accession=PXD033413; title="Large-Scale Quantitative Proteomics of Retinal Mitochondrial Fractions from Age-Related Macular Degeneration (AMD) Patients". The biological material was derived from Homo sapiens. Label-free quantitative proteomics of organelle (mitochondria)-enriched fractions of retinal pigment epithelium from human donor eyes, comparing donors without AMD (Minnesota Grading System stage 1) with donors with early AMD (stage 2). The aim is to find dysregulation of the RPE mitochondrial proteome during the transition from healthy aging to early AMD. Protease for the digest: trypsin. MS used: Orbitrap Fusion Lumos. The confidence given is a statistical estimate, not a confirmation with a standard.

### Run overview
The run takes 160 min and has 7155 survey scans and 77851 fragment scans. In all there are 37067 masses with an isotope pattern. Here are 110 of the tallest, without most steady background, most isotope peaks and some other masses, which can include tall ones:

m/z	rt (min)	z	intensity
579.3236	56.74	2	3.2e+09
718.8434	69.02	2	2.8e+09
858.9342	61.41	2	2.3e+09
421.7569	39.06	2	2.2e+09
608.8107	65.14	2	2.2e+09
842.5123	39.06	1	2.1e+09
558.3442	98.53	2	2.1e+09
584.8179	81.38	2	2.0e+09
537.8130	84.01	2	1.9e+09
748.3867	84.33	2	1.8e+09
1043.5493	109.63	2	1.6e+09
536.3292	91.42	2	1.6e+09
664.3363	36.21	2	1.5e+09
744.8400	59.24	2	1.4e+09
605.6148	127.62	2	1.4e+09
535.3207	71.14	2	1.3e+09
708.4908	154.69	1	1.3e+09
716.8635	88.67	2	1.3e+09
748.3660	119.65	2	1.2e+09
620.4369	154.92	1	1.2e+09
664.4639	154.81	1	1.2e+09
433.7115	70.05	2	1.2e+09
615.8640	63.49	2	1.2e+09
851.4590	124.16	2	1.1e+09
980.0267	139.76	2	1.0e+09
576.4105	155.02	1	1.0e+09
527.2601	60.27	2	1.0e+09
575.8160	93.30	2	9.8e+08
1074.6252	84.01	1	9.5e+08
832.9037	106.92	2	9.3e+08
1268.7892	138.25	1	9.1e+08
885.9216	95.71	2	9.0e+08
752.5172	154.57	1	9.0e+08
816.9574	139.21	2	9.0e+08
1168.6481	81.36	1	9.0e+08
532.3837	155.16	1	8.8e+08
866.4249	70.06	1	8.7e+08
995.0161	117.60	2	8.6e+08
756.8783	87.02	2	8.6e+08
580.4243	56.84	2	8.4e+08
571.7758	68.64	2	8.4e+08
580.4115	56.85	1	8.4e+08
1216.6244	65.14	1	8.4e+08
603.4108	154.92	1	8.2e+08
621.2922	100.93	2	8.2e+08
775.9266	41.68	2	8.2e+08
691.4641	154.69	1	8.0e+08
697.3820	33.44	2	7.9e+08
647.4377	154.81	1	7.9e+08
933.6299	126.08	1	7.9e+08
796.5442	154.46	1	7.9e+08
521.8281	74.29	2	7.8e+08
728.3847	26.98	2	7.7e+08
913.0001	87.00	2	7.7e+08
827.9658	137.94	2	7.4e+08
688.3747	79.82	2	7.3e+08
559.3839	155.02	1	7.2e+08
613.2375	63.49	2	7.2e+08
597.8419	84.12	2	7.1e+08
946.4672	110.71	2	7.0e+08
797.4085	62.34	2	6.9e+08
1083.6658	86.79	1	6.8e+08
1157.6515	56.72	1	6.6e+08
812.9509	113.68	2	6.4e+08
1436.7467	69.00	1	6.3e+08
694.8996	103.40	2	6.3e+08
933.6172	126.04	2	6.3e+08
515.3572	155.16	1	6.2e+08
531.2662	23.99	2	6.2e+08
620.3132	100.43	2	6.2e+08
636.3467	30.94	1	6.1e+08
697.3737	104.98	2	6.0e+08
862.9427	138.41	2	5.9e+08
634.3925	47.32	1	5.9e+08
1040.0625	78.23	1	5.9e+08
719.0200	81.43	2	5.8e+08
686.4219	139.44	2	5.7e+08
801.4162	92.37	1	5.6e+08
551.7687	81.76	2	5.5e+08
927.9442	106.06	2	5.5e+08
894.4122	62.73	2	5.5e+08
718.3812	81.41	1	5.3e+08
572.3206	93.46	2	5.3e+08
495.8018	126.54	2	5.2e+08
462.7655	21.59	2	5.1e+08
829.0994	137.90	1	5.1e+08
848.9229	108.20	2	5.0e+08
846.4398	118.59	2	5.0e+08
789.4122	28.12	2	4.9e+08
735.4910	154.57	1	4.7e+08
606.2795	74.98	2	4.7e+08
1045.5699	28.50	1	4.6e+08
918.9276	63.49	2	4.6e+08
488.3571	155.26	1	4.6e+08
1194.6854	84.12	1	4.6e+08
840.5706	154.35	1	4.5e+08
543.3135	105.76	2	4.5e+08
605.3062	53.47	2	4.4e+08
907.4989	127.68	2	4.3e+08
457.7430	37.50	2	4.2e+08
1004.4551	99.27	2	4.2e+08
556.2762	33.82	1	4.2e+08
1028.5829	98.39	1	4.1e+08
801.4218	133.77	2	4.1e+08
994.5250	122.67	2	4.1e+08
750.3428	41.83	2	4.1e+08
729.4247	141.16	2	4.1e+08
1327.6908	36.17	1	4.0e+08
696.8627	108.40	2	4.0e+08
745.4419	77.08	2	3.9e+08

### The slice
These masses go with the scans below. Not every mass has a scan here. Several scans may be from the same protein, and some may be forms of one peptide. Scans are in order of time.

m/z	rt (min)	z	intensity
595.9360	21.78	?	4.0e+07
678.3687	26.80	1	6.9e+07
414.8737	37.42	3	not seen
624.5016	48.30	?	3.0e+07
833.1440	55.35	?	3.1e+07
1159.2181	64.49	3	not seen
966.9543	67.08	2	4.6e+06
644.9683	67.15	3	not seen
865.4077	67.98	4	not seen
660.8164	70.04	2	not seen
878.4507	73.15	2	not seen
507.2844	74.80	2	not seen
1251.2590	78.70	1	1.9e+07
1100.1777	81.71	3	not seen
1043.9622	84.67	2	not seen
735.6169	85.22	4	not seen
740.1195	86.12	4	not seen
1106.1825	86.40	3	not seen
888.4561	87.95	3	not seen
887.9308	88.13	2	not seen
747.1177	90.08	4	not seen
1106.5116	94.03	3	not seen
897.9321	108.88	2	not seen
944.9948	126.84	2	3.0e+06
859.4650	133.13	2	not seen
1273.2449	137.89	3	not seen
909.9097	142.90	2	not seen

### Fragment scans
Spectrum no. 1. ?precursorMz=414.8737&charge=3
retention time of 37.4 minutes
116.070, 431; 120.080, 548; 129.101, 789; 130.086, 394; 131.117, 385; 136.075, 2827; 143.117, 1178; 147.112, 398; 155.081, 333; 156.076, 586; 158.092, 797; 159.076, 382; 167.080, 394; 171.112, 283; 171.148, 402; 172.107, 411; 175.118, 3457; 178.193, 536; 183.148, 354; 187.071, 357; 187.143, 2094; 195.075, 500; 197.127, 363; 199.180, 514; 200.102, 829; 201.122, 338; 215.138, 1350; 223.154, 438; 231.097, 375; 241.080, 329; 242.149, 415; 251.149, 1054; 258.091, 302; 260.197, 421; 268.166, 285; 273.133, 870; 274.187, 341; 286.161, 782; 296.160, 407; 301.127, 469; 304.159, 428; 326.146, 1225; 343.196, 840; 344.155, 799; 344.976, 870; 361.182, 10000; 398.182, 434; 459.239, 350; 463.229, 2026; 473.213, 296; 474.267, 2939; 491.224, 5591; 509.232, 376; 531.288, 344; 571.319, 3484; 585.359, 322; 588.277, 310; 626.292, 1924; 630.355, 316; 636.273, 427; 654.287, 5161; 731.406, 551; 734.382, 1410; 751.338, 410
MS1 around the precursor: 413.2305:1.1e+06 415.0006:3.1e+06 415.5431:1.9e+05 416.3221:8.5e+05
Possible identities:
  EELHYPLGER (confidence 99%)
Peak annotations: 136.075 [Imm-Y], 143.117 [internal LG-CO], 158.092 [y1-NH3], 159.076 [internal GE-CO], 171.112 [internal LG], 175.118 [y1], 187.071 [internal GE], 223.154 [internal LH-CO], 231.097 [a2], 241.080 [b2-H2O], 251.149 [internal LH], 268.166 [internal PLG], 273.133 [internal HY-CO], 286.161 [y5²⁺], 301.127 [internal HY], 304.159 [y2], 344.155 [y3-NH3], 361.182 [y3], 398.182 [internal HYP], 474.267 [y4], 491.224 [b4-H2O], 509.232 [b4], 571.319 [y5], 654.287 [b5-H2O], 734.382 [y6], 751.338 [b6-H2O]

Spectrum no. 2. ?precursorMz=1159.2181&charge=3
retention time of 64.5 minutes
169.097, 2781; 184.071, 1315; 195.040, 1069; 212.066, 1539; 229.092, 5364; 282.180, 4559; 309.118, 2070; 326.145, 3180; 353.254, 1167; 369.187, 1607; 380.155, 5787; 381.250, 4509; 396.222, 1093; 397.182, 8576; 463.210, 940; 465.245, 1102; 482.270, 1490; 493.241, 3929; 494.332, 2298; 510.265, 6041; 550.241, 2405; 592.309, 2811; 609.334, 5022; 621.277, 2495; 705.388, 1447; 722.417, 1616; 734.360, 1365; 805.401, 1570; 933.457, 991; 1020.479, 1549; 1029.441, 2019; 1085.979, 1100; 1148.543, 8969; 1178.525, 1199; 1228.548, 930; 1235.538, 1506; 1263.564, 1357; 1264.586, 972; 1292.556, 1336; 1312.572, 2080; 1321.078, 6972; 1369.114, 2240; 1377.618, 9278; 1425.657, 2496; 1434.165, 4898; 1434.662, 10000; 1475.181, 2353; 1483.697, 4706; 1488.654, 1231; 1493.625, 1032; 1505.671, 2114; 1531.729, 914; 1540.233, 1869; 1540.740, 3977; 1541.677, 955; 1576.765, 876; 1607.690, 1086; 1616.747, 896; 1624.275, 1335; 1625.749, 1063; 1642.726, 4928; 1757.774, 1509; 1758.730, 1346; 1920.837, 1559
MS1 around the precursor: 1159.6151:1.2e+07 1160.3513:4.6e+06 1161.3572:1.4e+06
Possible identities:
  NNPAIVIIGNNGQIHYDHQNDGASQALASC(cam)QR (confidence 99%)
Peak annotations: 169.097 [internal PA], 212.066 [b2-NH3], 229.092 [b2], 282.180 [internal PAI], 309.118 [b3-NH3], 326.145 [b3], 369.187 [a4], 380.155 [b4-NH3], 381.250 [internal PAIV], 396.222 [internal NPAI], 397.182 [b4], 463.210 [y3], 482.270 [a5], 493.241 [b5-NH3], 494.332 [internal PAIVI], 510.265 [b5], 550.241 [y4], 592.309 [b6-NH3], 609.334 [b6], 621.277 [y5], 705.388 [b7-NH3], 722.417 [b7], 734.360 [y6], 805.401 [y7], 933.457 [y8], 1020.479 [y9], 1029.441 [y18²⁺], 1085.979 [y19²⁺], 1148.543 [y11], 1178.525 [y21²⁺], 1235.538 [y22²⁺], 1263.564 [y12], 1292.556 [y23²⁺], 1312.572 [y24-NH3²⁺], 1321.078 [y24²⁺], 1369.114 [y25-NH3²⁺], 1377.618 [y13], 1425.657 [y26-NH3²⁺], 1434.165 [y26²⁺], 1434.662 [y26²⁺ isotope], 1475.181 [y27-NH3²⁺], 1483.697 [y27²⁺], 1488.654 [y14-NH3], 1505.671 [y14], 1531.729 [y28-NH3²⁺], 1540.233 [y28²⁺], 1540.740 [y28²⁺ isotope], 1624.275 [y30²⁺], 1642.726 [y15], 1757.774 [y16], 1920.837 [y17]

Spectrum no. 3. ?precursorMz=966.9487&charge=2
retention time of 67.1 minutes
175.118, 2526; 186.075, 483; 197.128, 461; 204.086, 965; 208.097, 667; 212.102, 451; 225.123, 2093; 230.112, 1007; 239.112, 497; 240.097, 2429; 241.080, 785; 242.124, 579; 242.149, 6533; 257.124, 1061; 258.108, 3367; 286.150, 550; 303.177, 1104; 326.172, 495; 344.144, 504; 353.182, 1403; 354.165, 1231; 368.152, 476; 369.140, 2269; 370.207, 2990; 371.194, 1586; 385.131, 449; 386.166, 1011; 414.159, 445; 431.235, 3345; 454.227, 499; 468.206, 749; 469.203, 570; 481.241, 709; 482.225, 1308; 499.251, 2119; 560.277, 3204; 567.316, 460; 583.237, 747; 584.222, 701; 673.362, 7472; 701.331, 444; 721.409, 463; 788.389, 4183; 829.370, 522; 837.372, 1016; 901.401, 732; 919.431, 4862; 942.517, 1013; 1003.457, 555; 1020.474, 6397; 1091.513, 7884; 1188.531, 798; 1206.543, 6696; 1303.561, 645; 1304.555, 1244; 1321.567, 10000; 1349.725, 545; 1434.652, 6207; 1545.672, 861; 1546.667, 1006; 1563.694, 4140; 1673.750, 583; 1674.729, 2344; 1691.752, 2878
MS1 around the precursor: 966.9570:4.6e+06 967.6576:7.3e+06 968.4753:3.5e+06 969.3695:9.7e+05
Possible identities:
  LQQELDDATMDLEQQR (confidence 99%)
Peak annotations: 175.118 [y1], 225.123 [b2-NH3], 230.112 [internal QE-CO], 240.097 [internal QE-H2O], 242.149 [b2], 257.124 [internal QQ], 258.108 [internal QE], 286.150 [y2-NH3], 303.177 [y2], 344.144 [internal LDD], 353.182 [b3-NH3], 370.207 [b3], 371.194 [internal QEL], 386.166 [internal QQE], 431.235 [y3], 481.241 [b4-H2O], 482.225 [b4-NH3], 499.251 [b4], 560.277 [y4], 673.362 [y5], 788.389 [y6], 837.372 [y14-H2O²⁺], 901.401 [y15-H2O²⁺], 919.431 [y7], 1003.457 [y8-NH3], 1020.474 [y8], 1091.513 [y9], 1188.531 [y10-H2O], 1206.543 [y10], 1303.561 [y11-H2O], 1321.567 [y11], 1434.652 [y12], 1545.672 [y13-H2O], 1546.667 [y13-NH3], 1563.694 [y13], 1673.750 [y14-H2O], 1674.729 [y14-NH3], 1691.752 [y14]

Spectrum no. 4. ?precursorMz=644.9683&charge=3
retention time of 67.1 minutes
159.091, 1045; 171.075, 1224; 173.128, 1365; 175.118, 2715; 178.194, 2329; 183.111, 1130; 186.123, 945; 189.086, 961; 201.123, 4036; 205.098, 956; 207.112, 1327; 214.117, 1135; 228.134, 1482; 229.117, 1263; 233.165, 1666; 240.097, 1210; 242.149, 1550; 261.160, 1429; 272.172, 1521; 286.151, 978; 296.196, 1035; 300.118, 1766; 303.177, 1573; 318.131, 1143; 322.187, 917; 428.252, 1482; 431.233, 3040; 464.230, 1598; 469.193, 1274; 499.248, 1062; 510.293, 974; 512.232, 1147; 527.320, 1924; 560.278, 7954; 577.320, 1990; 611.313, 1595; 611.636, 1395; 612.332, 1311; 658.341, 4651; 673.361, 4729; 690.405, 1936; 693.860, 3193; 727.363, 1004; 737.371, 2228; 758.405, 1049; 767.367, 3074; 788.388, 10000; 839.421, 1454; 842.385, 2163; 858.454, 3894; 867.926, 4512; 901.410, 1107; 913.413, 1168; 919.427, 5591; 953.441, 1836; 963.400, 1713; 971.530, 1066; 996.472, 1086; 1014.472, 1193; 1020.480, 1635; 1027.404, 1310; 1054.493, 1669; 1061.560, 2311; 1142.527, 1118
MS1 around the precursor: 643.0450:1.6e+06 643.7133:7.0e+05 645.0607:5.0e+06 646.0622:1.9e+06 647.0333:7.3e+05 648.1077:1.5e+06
Same neutral mass as scan 3, at another charge and at about the same time. The peaks in common include that scan's y1, y2, y3, y4, y5, y6, y7 and y8.
Possible identities:
  LQQELDDATMDLEQQR (confidence 99%)
Peak annotations: 175.118 [y1], 242.149 [b2], 286.151 [y2-NH3], 303.177 [y2], 431.233 [y3], 499.248 [b4], 560.278 [y4], 612.332 [b5], 673.361 [y5], 727.363 [b6], 788.388 [y6], 842.385 [b7], 901.410 [y7-H2O], 913.413 [b8], 919.427 [y7], 996.472 [b9-H2O], 1014.472 [b9], 1020.480 [y8]

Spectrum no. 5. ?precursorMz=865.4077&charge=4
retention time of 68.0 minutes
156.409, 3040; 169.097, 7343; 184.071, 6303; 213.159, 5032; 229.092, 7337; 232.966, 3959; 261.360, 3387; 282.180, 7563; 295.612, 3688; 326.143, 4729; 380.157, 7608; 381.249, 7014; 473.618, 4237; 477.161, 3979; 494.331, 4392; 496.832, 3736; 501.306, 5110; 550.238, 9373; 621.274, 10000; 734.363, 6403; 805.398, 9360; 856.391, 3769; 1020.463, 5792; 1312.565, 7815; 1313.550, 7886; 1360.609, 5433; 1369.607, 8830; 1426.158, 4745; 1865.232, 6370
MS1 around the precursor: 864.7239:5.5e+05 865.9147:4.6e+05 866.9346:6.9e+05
Possible identities:
  NNPAIVIIGNNGQIHYDHQN(-nh3)DGASQALASC(cam)QR (confidence 10%)
  NNPAIVIIGNNGQIHYDHQNDGASQ(-nh3)ALASC(cam)QR (confidence 5%)
  NNPAIVIIGN(-nh3)NGQIHYDHQNDGASQALASC(cam)QR (confidence 5%)
  NNPAIVIIGNN(-nh3)GQIHYDHQNDGASQALASC(cam)QR (confidence 5%)
Positional isomers that this scan does not fully resolve.
Peak annotations, taking the likeliest candidate: 169.097 [internal PA], 213.159 [internal IV], 229.092 [b2], 282.180 [internal PAI], 326.143 [b3], 380.157 [b4-NH3], 381.249 [internal PAIV], 494.331 [internal PAIVI], 550.238 [y4], 621.274 [y5], 734.363 [y6], 805.398 [y7], 1312.565 [y24²⁺], 1360.609 [y13]

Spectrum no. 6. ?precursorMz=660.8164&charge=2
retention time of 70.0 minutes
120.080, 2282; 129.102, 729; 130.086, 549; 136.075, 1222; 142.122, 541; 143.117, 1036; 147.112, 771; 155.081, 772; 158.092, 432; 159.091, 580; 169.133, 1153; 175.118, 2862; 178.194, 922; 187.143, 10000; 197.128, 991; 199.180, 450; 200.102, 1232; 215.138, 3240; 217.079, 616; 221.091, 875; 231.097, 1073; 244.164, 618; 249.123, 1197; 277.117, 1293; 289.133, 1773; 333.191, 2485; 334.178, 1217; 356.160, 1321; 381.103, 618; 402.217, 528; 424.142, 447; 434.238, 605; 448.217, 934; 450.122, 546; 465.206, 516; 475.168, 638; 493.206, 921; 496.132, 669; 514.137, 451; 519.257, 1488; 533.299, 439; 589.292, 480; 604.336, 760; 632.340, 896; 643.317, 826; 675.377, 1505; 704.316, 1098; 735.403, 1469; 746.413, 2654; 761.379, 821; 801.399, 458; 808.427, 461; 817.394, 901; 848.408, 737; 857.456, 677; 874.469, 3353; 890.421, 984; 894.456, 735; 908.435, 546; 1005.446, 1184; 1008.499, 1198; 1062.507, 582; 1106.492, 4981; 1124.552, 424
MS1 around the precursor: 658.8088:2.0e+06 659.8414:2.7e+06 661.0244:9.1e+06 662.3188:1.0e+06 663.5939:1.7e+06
Possible identities:
  TLTDEELADWK (confidence 99%)
Peak annotations: 129.102 [y1-H2O], 130.086 [y1-NH3], 147.112 [y1], 159.091 [Imm-W], 187.143 [a2], 197.128 [b2-H2O], 215.138 [b2], 333.191 [y2], 448.217 [y3], 475.168 [internal TDEE], 519.257 [y4], 632.340 [y5], 761.379 [y6], 890.421 [y7], 1005.446 [y8], 1106.492 [y9]

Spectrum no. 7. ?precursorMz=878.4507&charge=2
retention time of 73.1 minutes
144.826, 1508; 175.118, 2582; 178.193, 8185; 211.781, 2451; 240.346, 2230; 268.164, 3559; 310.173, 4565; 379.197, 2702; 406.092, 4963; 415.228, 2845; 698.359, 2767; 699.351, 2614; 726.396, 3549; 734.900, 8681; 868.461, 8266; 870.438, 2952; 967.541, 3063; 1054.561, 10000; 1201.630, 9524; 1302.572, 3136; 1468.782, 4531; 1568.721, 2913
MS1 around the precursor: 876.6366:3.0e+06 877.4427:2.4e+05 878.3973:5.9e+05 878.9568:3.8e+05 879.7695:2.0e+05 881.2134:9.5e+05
Possible identities:
  ASEPGLFSVGLHTGEVR (confidence 90%)
Peak annotations: 175.118 [y1], 268.164 [internal PGL], 698.359 [y6], 726.396 [y14-NH3²⁺], 734.900 [y14²⁺], 868.461 [y8], 870.438 [b9-H2O], 967.541 [y9], 1054.561 [y10], 1201.630 [y11], 1468.782 [y14]

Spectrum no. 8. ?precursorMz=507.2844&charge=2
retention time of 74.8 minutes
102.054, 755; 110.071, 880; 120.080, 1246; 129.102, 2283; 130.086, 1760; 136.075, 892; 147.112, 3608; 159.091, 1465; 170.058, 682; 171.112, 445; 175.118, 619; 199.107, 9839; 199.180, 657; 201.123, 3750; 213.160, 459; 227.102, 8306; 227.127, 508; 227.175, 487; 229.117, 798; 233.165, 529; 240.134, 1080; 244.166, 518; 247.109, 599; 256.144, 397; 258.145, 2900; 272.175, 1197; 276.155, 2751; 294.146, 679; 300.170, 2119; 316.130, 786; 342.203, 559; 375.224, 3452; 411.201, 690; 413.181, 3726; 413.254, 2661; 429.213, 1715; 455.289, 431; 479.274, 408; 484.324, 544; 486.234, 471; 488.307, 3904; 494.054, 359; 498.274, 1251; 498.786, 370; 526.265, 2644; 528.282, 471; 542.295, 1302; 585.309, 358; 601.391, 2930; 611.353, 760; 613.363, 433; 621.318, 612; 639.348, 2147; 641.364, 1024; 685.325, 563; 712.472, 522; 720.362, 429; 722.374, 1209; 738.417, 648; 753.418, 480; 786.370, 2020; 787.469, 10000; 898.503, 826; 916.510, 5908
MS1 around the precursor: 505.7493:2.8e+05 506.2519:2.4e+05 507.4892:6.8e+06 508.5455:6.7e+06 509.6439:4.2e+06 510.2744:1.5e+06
Possible identities:
  PEWILVEK (confidence 99%)
Peak annotations: 102.054 [Imm-E], 129.102 [y1-H2O], 130.086 [y1-NH3], 147.112 [y1], 159.091 [Imm-W], 199.107 [a2], 199.180 [internal IL-CO], 201.123 [internal VE-CO], 213.160 [internal LV], 227.102 [b2], 227.175 [internal IL], 229.117 [internal VE], 258.145 [y2-H2O], 272.175 [internal WI-CO], 276.155 [y2], 300.170 [internal WI], 316.130 [internal EW], 342.203 [internal LVE], 375.224 [y3], 411.201 [internal EWI-H2O], 413.181 [b3], 413.254 [internal WIL], 429.213 [internal EWI], 455.289 [internal ILVE], 488.307 [y4], 498.274 [a4], 526.265 [b4], 542.295 [internal EWIL], 601.391 [y5], 611.353 [a5], 639.348 [b5], 738.417 [b6], 787.469 [y6], 898.503 [y7-H2O], 916.510 [y7]

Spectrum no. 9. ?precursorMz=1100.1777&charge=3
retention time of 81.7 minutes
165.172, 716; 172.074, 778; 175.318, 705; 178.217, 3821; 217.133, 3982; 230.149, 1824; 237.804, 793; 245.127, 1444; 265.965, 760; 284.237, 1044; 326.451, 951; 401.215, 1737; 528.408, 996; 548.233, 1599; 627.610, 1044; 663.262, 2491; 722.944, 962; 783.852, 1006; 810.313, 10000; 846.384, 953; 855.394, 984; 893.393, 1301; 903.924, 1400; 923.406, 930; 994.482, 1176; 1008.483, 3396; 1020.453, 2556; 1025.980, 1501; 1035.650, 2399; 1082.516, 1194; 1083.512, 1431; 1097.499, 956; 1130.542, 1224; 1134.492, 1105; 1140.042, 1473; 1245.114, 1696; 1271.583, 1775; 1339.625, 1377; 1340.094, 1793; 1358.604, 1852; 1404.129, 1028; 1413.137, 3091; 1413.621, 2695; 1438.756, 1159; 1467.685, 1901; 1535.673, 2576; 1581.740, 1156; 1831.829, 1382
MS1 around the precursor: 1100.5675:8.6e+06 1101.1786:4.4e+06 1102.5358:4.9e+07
Possible identities:
  TKPFPWGD(-h2o)GNHTLFHNPHVNPLPTGYEDE (confidence 30%)
Peak annotations: 230.149 [b2], 548.233 [internal PTGYE], 663.262 [internal PTGYED], 810.313 [y7], 923.406 [y8], 1020.453 [y9], 1082.516 [b10], 1083.512 [b10 isotope], 1134.492 [y10], 1140.042 [b20²⁺], 1245.114 [b22²⁺], 1271.583 [y23²⁺], 1404.129 [y25-H2O²⁺], 1413.137 [y25²⁺], 1467.685 [y13], 1581.740 [y14]

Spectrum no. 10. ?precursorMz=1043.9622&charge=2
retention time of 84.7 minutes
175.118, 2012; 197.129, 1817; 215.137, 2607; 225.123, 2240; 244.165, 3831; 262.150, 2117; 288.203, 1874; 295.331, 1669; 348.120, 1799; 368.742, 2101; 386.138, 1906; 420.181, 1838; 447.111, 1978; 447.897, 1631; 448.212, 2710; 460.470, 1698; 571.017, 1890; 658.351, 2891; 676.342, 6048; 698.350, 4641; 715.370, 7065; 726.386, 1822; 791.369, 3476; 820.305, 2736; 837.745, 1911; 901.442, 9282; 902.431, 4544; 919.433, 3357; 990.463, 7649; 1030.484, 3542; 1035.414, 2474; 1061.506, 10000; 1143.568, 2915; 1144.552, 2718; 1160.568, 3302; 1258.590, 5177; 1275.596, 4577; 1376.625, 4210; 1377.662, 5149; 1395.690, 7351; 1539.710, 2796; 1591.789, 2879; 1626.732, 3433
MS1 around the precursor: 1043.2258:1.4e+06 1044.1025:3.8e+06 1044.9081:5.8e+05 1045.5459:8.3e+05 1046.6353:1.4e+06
Possible identities:
  ELGC(cam)SYTDVAAQDGEAMLR as its M+1 isotope (confidence 99%)
Peak annotations: 175.118 [y1], 215.137 [a2], 225.123 [b2-H2O], 288.203 [y2], 676.342 [y6], 791.369 [y7], 919.433 [y8], 990.463 [y9], 1061.506 [y10], 1160.568 [y11], 1275.596 [y12], 1539.710 [y14], 1626.732 [y15]

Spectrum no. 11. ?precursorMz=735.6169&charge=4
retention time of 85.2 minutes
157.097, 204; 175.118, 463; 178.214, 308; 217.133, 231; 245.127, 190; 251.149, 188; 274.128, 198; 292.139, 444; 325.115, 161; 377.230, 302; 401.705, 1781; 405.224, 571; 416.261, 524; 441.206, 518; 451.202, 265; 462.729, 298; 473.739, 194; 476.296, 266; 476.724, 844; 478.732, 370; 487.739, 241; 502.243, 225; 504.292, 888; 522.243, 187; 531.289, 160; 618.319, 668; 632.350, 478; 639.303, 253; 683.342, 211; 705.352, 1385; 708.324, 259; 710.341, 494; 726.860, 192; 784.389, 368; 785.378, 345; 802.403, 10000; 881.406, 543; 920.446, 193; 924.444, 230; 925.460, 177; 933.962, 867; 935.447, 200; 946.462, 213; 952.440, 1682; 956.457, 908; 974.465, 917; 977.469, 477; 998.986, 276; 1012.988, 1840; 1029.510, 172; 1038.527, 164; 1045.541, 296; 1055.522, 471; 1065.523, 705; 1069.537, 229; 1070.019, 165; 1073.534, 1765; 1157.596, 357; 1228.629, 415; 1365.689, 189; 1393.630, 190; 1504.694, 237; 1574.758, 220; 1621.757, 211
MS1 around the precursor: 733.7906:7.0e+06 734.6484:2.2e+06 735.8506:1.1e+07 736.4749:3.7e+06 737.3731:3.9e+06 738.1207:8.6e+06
Possible identities:
  GPHLVQSD(-h2o)GTVPFWAHAGNAIPSSDQIR (confidence 50%)
  GPHLVQSDGT(-h2o)VPFWAHAGNAIPSSDQIR (confidence 20%)
  GPHLVQS(-h2o)DGTVPFWAHAGNAIPSSDQIR (confidence 20%)
Positional isomers that this scan does not fully resolve.
Peak annotations, taking the likeliest candidate: 175.118 [y1], 217.133 [internal PF-CO], 245.127 [internal PF], 251.149 [internal HL], 274.128 [b3-H2O], 292.139 [b3], 377.230 [a4], 401.705 [y7²⁺], 405.224 [b4], 416.261 [y3], 476.296 [a5], 478.732 [b10-H2O²⁺], 487.739 [b10²⁺], 502.243 [internal PFWA], 504.292 [b5], 531.289 [y4], 618.319 [y5], 632.350 [b6], 639.303 [internal PFWAH], 683.342 [y13²⁺], 705.352 [y6], 710.341 [internal PFWAHA], 784.389 [y7-H2O], 785.378 [y7-NH3], 802.403 [y7], 920.446 [b18²⁺], 925.460 [y17-NH3²⁺], 933.962 [y17²⁺], 956.457 [b10-H2O], 974.465 [b10], 977.469 [b19²⁺], 1012.988 [b20²⁺], 1045.541 [a11], 1055.522 [b11-H2O], 1069.537 [b21²⁺], 1073.534 [b11], 1157.596 [y11], 1228.629 [y12], 1365.689 [y13], 1574.758 [b15]

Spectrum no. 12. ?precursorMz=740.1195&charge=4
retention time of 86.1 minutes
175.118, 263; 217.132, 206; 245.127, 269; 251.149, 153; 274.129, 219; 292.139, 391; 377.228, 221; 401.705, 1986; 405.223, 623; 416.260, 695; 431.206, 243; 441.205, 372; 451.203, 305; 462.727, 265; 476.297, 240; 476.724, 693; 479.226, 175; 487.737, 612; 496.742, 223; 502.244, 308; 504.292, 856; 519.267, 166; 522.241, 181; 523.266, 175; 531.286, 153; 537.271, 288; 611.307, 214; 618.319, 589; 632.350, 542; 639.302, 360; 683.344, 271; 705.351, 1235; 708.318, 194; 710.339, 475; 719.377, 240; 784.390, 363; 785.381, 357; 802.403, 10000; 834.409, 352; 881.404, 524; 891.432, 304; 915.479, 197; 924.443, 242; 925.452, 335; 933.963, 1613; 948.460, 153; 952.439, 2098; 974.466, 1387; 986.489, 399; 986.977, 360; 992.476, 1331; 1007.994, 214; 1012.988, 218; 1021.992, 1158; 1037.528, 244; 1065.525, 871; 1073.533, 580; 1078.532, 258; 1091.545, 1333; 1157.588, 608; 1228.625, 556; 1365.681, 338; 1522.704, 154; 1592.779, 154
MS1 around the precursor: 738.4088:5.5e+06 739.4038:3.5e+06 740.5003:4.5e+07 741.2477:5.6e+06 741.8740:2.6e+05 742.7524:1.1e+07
Possible identities:
  GPHLVQSDGTVPFWAHAGNAIPSSDQIR (confidence 99%)
Peak annotations: 175.118 [y1], 217.132 [internal PF-CO], 245.127 [internal PF], 251.149 [internal HL], 274.129 [b3-H2O], 292.139 [b3], 377.228 [a4], 401.705 [y7²⁺], 405.223 [b4], 416.260 [y3], 431.206 [internal PFW], 476.297 [a5], 487.737 [b10-H2O²⁺], 496.742 [b10²⁺], 502.244 [internal PFWA], 504.292 [b5], 531.286 [y4], 537.271 [b11-H2O²⁺], 618.319 [y5], 632.350 [b6], 639.302 [internal PFWAH], 683.344 [y13²⁺], 705.351 [y6], 710.339 [internal PFWAHA], 719.377 [b7], 784.390 [y7-H2O], 785.381 [y7-NH3], 802.403 [y7], 834.409 [b8], 891.432 [b9], 915.479 [y8], 925.452 [y17-NH3²⁺], 933.963 [y17²⁺], 974.466 [b10-H2O], 986.489 [precursor³⁺], 992.476 [b10], 1012.988 [b20-H2O²⁺], 1021.992 [b20²⁺], 1073.533 [b11-H2O], 1078.532 [b21²⁺], 1091.545 [b11], 1157.588 [y11], 1228.625 [y12], 1365.681 [y13], 1592.779 [b15]

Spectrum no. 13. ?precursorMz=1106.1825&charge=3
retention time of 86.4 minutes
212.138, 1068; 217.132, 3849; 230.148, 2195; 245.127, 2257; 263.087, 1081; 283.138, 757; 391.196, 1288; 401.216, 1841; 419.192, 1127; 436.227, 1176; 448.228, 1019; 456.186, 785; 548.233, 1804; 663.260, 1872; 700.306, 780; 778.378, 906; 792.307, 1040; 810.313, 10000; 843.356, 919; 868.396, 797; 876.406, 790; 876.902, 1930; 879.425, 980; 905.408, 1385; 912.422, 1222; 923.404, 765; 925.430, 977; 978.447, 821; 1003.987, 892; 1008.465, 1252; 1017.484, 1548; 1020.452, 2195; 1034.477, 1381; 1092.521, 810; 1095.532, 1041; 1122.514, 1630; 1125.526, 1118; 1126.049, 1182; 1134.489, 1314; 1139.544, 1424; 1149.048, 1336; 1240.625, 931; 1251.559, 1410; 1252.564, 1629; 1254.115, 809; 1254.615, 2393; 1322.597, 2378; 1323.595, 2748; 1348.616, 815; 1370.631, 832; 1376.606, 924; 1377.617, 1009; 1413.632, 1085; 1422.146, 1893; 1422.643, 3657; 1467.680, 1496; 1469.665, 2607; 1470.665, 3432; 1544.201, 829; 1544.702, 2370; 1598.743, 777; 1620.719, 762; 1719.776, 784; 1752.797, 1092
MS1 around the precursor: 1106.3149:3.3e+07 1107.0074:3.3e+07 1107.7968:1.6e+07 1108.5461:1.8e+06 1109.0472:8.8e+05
Possible identities:
  TKPFPWGDGNHTLFHNPHVNPLPTGYEDE (confidence 90%)
Peak annotations: 212.138 [b2-H2O], 230.148 [b2], 263.087 [y2], 419.192 [internal PTGY], 448.228 [internal NPHV], 456.186 [internal PWGD], 548.233 [internal PTGYE], 663.260 [internal PTGYED], 700.306 [internal PFPWGD], 792.307 [y7-H2O], 810.313 [y7], 912.422 [b8-NH3], 923.404 [y8], 925.430 [b16²⁺], 1020.452 [y9], 1134.489 [y10], 1149.048 [b20²⁺], 1254.115 [b22²⁺], 1370.631 [y12], 1413.632 [y25-NH3²⁺], 1422.146 [y25²⁺], 1422.643 [y25²⁺ isotope], 1467.680 [y13], 1544.201 [y27²⁺], 1544.702 [y27²⁺ isotope]

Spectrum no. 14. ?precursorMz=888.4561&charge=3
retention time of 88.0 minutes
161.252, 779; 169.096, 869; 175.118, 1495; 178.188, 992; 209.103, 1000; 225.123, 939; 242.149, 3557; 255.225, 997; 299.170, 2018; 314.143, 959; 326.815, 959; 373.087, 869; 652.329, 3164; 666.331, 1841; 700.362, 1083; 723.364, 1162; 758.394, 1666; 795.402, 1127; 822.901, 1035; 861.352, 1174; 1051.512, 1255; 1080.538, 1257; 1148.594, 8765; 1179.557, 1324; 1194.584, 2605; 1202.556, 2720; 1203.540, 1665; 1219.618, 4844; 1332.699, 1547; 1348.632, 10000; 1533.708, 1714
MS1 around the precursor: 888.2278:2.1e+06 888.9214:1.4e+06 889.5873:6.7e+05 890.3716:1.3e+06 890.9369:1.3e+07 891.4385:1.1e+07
Possible identities:
  VLQAAHMLTDNHLAPSEEYGLVVR (confidence 90%)
Peak annotations: 175.118 [y1], 666.331 [b12²⁺], 758.394 [b14²⁺], 1080.538 [b10], 1148.594 [y10], 1194.584 [b11], 1219.618 [y11], 1332.699 [y12]

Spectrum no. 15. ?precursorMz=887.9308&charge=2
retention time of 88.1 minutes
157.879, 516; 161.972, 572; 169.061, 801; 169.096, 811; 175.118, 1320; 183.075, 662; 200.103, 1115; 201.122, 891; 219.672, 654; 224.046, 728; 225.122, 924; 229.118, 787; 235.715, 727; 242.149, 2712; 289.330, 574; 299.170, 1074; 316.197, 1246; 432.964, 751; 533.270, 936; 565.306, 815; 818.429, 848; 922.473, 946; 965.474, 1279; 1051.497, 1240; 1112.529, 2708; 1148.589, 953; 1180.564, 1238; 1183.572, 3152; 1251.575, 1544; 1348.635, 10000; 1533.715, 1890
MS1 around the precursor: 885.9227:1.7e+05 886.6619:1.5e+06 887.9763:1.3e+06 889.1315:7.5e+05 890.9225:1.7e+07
Possible identities:
  LQGQPAEEIFESVGDR (confidence 99%)
Peak annotations: 169.096 [internal PA], 175.118 [y1], 225.122 [b2-NH3], 242.149 [b2], 299.170 [b3], 533.270 [y5], 922.473 [y8], 1051.497 [y9], 1180.564 [y10], 1251.575 [y11], 1348.635 [y12], 1533.715 [y14]

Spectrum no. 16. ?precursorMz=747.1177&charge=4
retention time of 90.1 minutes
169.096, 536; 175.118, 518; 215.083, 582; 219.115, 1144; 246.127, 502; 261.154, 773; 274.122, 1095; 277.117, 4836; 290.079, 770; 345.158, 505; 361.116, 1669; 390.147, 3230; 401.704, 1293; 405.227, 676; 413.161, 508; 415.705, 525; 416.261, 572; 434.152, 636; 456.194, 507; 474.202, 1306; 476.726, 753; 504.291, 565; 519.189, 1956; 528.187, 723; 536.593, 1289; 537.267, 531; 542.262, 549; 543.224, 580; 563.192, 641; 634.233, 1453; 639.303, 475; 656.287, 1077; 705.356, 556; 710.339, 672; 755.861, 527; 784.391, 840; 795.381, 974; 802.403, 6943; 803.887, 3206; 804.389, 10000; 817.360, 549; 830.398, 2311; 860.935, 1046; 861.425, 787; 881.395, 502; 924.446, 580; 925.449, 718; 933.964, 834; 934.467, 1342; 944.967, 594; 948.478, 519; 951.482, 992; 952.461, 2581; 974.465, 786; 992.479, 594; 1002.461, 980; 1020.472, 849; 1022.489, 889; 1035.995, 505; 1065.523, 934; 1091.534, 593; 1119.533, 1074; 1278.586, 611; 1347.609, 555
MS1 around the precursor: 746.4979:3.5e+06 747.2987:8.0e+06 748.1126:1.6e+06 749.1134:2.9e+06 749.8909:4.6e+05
Possible identities:
  GPHLVQS(fo)DGTVPFWAHAGNAIPSSDQIR (confidence 25%)
  GPHLVQSDGT(fo)VPFWAHAGNAIPSSDQIR (confidence 10%)
Positional isomers that this scan does not fully resolve.
Peak annotations, taking the likeliest candidate: 175.118 [y1], 401.704 [y7²⁺], 405.227 [b4], 416.261 [y3], 504.291 [b5], 639.303 [internal PFWAH], 705.356 [y6], 710.339 [y14-NH3²⁺], 784.391 [y7-H2O], 802.403 [y7], 925.449 [y17-NH3²⁺], 933.964 [y17²⁺], 934.467 [y17²⁺ isotope], 992.479 [a10], 1002.461 [b10-H2O], 1020.472 [b10], 1035.995 [b20²⁺], 1119.533 [b11]

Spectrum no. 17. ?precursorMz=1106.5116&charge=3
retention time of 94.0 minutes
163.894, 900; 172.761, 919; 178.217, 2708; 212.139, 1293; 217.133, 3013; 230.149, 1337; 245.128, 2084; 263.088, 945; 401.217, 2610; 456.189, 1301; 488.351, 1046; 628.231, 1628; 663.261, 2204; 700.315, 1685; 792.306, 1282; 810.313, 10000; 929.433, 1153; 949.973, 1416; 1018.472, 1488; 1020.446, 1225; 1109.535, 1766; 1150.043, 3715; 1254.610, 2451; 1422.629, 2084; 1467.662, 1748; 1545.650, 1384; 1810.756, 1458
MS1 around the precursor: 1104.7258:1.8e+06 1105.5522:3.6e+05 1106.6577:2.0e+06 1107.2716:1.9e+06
Possible identities:
  TKPFPWGDGN(deam)HTLFHNPHVNPLPTGYEDE (confidence 35%)
  TKPFPWGDGNHTLFHN(deam)PHVNPLPTGYEDE (confidence 35%)
  TKPFPWGDGNHTLFHNPHVN(deam)PLPTGYEDE (confidence 15%)
Positional isomers that this scan does not fully resolve.
Peak annotations, taking the likeliest candidate: 212.139 [b2-H2O], 217.133 [internal PF-CO], 230.149 [b2], 245.128 [internal PF], 263.088 [y2], 456.189 [internal PWGD], 628.231 [internal PWGDGN(deam)], 663.261 [internal PTGYED], 792.306 [y7-H2O], 810.313 [y7], 1020.446 [y9], 1254.610 [b22²⁺], 1422.629 [y25²⁺], 1467.662 [y13]

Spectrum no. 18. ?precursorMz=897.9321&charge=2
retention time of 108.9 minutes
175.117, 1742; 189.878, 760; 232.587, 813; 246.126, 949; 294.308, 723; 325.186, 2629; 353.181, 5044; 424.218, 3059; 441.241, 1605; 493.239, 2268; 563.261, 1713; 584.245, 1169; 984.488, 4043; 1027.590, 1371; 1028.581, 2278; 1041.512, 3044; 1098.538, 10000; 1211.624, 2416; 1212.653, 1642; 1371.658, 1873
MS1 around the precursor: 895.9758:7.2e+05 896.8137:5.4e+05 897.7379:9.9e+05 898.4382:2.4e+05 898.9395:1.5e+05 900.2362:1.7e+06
Possible identities:
  (pyro)-QQIAC(cam)IGGPPNIC(cam)LDR (confidence 99%)
Peak annotations: 175.117 [y1], 325.186 [a3], 353.181 [b3], 424.218 [b4], 563.261 [y4], 584.245 [b5], 984.488 [y8], 1041.512 [y9], 1098.538 [y10], 1211.624 [y11], 1371.658 [y12]

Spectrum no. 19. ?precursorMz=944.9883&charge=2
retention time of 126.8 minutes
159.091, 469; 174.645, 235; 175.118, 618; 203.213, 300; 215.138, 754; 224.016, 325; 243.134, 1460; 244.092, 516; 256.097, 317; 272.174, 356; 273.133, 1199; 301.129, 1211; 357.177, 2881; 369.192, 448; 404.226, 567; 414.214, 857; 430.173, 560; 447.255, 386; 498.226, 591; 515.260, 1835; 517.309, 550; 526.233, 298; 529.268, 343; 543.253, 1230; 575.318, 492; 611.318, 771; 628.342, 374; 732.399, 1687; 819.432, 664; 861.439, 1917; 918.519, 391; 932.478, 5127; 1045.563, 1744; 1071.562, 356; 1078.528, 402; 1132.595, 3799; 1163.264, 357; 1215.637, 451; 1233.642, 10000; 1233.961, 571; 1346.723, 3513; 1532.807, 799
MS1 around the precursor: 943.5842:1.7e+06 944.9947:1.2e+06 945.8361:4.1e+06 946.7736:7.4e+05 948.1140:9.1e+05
Possible identities:
  LENWITSLAESQLQTR (confidence 99%)
Peak annotations: 159.091 [Imm-W], 175.118 [y1], 215.138 [a2], 243.134 [b2], 244.092 [internal EN], 273.133 [internal NW-CO], 301.129 [internal NW], 357.177 [b3], 404.226 [y3], 414.214 [internal NWI], 430.173 [internal ENW], 515.260 [a4], 517.309 [y4], 526.233 [b4-NH3], 543.253 [b4], 628.342 [y5-NH3], 732.399 [y6], 861.439 [y7], 932.478 [y8], 1045.563 [y9], 1132.595 [y10], 1215.637 [y11-H2O], 1233.642 [y11], 1346.723 [y12], 1532.807 [y13]

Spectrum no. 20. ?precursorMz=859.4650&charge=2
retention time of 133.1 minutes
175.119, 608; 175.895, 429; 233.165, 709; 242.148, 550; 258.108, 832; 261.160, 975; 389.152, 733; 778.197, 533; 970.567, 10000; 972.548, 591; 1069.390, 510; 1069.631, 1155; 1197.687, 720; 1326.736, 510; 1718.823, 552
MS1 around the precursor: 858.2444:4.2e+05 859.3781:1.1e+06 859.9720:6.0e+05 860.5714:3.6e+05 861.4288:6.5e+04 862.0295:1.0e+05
Possible identities:
  IFMEQVPGGSLSALLR (confidence 90%)
Peak annotations: 175.119 [y1], 233.165 [a2], 258.108 [internal EQ], 261.160 [b2], 970.567 [y10], 1069.631 [y11], 1197.687 [y12], 1326.736 [y13]

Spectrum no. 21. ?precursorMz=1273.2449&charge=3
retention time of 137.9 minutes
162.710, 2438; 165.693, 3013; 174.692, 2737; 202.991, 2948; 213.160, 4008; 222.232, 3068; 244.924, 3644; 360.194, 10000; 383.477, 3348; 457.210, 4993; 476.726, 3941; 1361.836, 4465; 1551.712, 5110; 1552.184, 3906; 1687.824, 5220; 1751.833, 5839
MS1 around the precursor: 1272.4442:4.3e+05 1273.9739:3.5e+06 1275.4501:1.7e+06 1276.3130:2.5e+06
Possible identities:
  VLM(ox)VEEPSMNLEWLYGC(cam)PPPYHTFEEPVYM(ox)K (confidence 50%)
Peak annotations: 213.160 [b2], 360.194 [b3], 457.210 [y3], 1687.824 [b14]

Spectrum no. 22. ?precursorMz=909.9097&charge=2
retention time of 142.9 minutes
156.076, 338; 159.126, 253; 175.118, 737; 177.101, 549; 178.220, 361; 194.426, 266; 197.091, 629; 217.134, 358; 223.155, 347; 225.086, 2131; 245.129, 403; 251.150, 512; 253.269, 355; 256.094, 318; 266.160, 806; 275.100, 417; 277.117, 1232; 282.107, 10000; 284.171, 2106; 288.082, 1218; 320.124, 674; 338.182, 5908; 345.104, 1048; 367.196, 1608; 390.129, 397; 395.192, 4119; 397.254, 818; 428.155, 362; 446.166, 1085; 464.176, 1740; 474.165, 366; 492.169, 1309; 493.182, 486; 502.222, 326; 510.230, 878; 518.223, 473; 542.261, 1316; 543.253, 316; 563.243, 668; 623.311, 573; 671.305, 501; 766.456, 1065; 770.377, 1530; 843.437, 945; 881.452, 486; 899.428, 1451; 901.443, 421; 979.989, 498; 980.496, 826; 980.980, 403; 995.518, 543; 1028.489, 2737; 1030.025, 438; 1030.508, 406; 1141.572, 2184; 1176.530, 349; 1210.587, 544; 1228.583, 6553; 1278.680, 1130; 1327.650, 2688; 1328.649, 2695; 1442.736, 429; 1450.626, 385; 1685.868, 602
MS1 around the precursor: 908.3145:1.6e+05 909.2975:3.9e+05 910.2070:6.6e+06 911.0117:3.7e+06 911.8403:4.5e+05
Possible identities:
  N(deam)GDGFVSLEEFLGDYR (confidence 98%)
Peak annotations: 175.118 [y1], 288.082 [b3], 320.124 [internal DGF], 338.182 [y2], 345.104 [b4], 464.176 [a5], 474.165 [b5-H2O], 492.169 [b5], 510.230 [y4], 623.311 [y5], 770.377 [y6], 899.428 [y7], 1028.489 [y8], 1141.572 [y9], 1210.587 [y10-H2O], 1228.583 [y10], 1327.650 [y11], 1328.649 [y11 isotope]

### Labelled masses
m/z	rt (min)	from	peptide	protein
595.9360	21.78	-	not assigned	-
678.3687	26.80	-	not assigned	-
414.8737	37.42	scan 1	EELHYPLGER	RCN2
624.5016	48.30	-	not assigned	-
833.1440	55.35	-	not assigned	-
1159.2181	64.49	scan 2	NNPAIVIIGNNGQIHYDHQNDGASQALASC(cam)QR	LMAN1
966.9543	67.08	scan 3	LQQELDDATMDLEQQR	MYH14
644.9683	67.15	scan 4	LQQELDDATMDLEQQR	MYH14
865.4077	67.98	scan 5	NNPAIVIIGNNGQIHYDHQN(-nh3)DGASQALASC(cam)QR (only a guess)	LMAN1, if the peptide is right
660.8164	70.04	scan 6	TLTDEELADWK	STAT3
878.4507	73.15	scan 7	ASEPGLFSVGLHTGEVR	PCDHGA1 (or a close relative)
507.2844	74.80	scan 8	PEWILVEK	RCN2
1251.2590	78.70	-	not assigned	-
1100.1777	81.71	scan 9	TKPFPWGD(-h2o)GNHTLFHNPHVNPLPTGYEDE (only a guess)	COX6A1, if the peptide is right
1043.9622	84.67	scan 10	ELGC(cam)SYTDVAAQDGEAMLR as its M+1 isotope	SPG11
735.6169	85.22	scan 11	GPHLVQSD(-h2o)GTVPFWAHAGNAIPSSDQIR (site uncertain)	LMAN1
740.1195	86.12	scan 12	GPHLVQSDGTVPFWAHAGNAIPSSDQIR	LMAN1
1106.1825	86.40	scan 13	TKPFPWGDGNHTLFHNPHVNPLPTGYEDE	COX6A1
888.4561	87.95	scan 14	VLQAAHMLTDNHLAPSEEYGLVVR	SPG11
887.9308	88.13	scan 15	LQGQPAEEIFESVGDR	LMAN1
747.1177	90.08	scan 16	GPHLVQS(fo)DGTVPFWAHAGNAIPSSDQIR (only a guess)	LMAN1, if the peptide is right
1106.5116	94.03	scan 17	TKPFPWGDGN(deam)HTLFHNPHVNPLPTGYEDE (site uncertain)	COX6A1
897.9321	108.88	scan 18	(pyro)-QQIAC(cam)IGGPPNIC(cam)LDR	STAT3
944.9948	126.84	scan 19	LENWITSLAESQLQTR	STAT3
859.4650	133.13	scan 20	IFMEQVPGGSLSALLR	MAP3K5 (or a close relative)
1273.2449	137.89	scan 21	VLM(ox)VEEPSMNLEWLYGC(cam)PPPYHTFEEPVYM(ox)K (uncertain)	MT-CO1, if the peptide is right
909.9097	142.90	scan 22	N(deam)GDGFVSLEEFLGDYR	RCN2

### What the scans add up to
- Scans 1, 8 and 22: 3 peptides of Reticulocalbin-2 (RCN2, Q14257). These scans cover residues 26-35, 201-216 and 225-232 of its 317 residues.
- Scans 2, 11, 12 and 15: 3 peptides of Protein ERGIC-53 (LMAN1, P49257). These scans cover residues 54-81, 161-192 and 314-329 of its 510 residues. Scans 5 and 16 may belong here too.
- Scans 6, 18 and 19: 3 peptides of Signal transducer and activator of transcription 3 (STAT3, P40763). These scans cover residues 234-244 and 247-278 of its 770 residues.
- Scans 10 and 14: 2 peptides of Spatacsin (SPG11, Q96JI7). These scans cover residues 2003-2021 and 2138-2161 of its 2443 residues.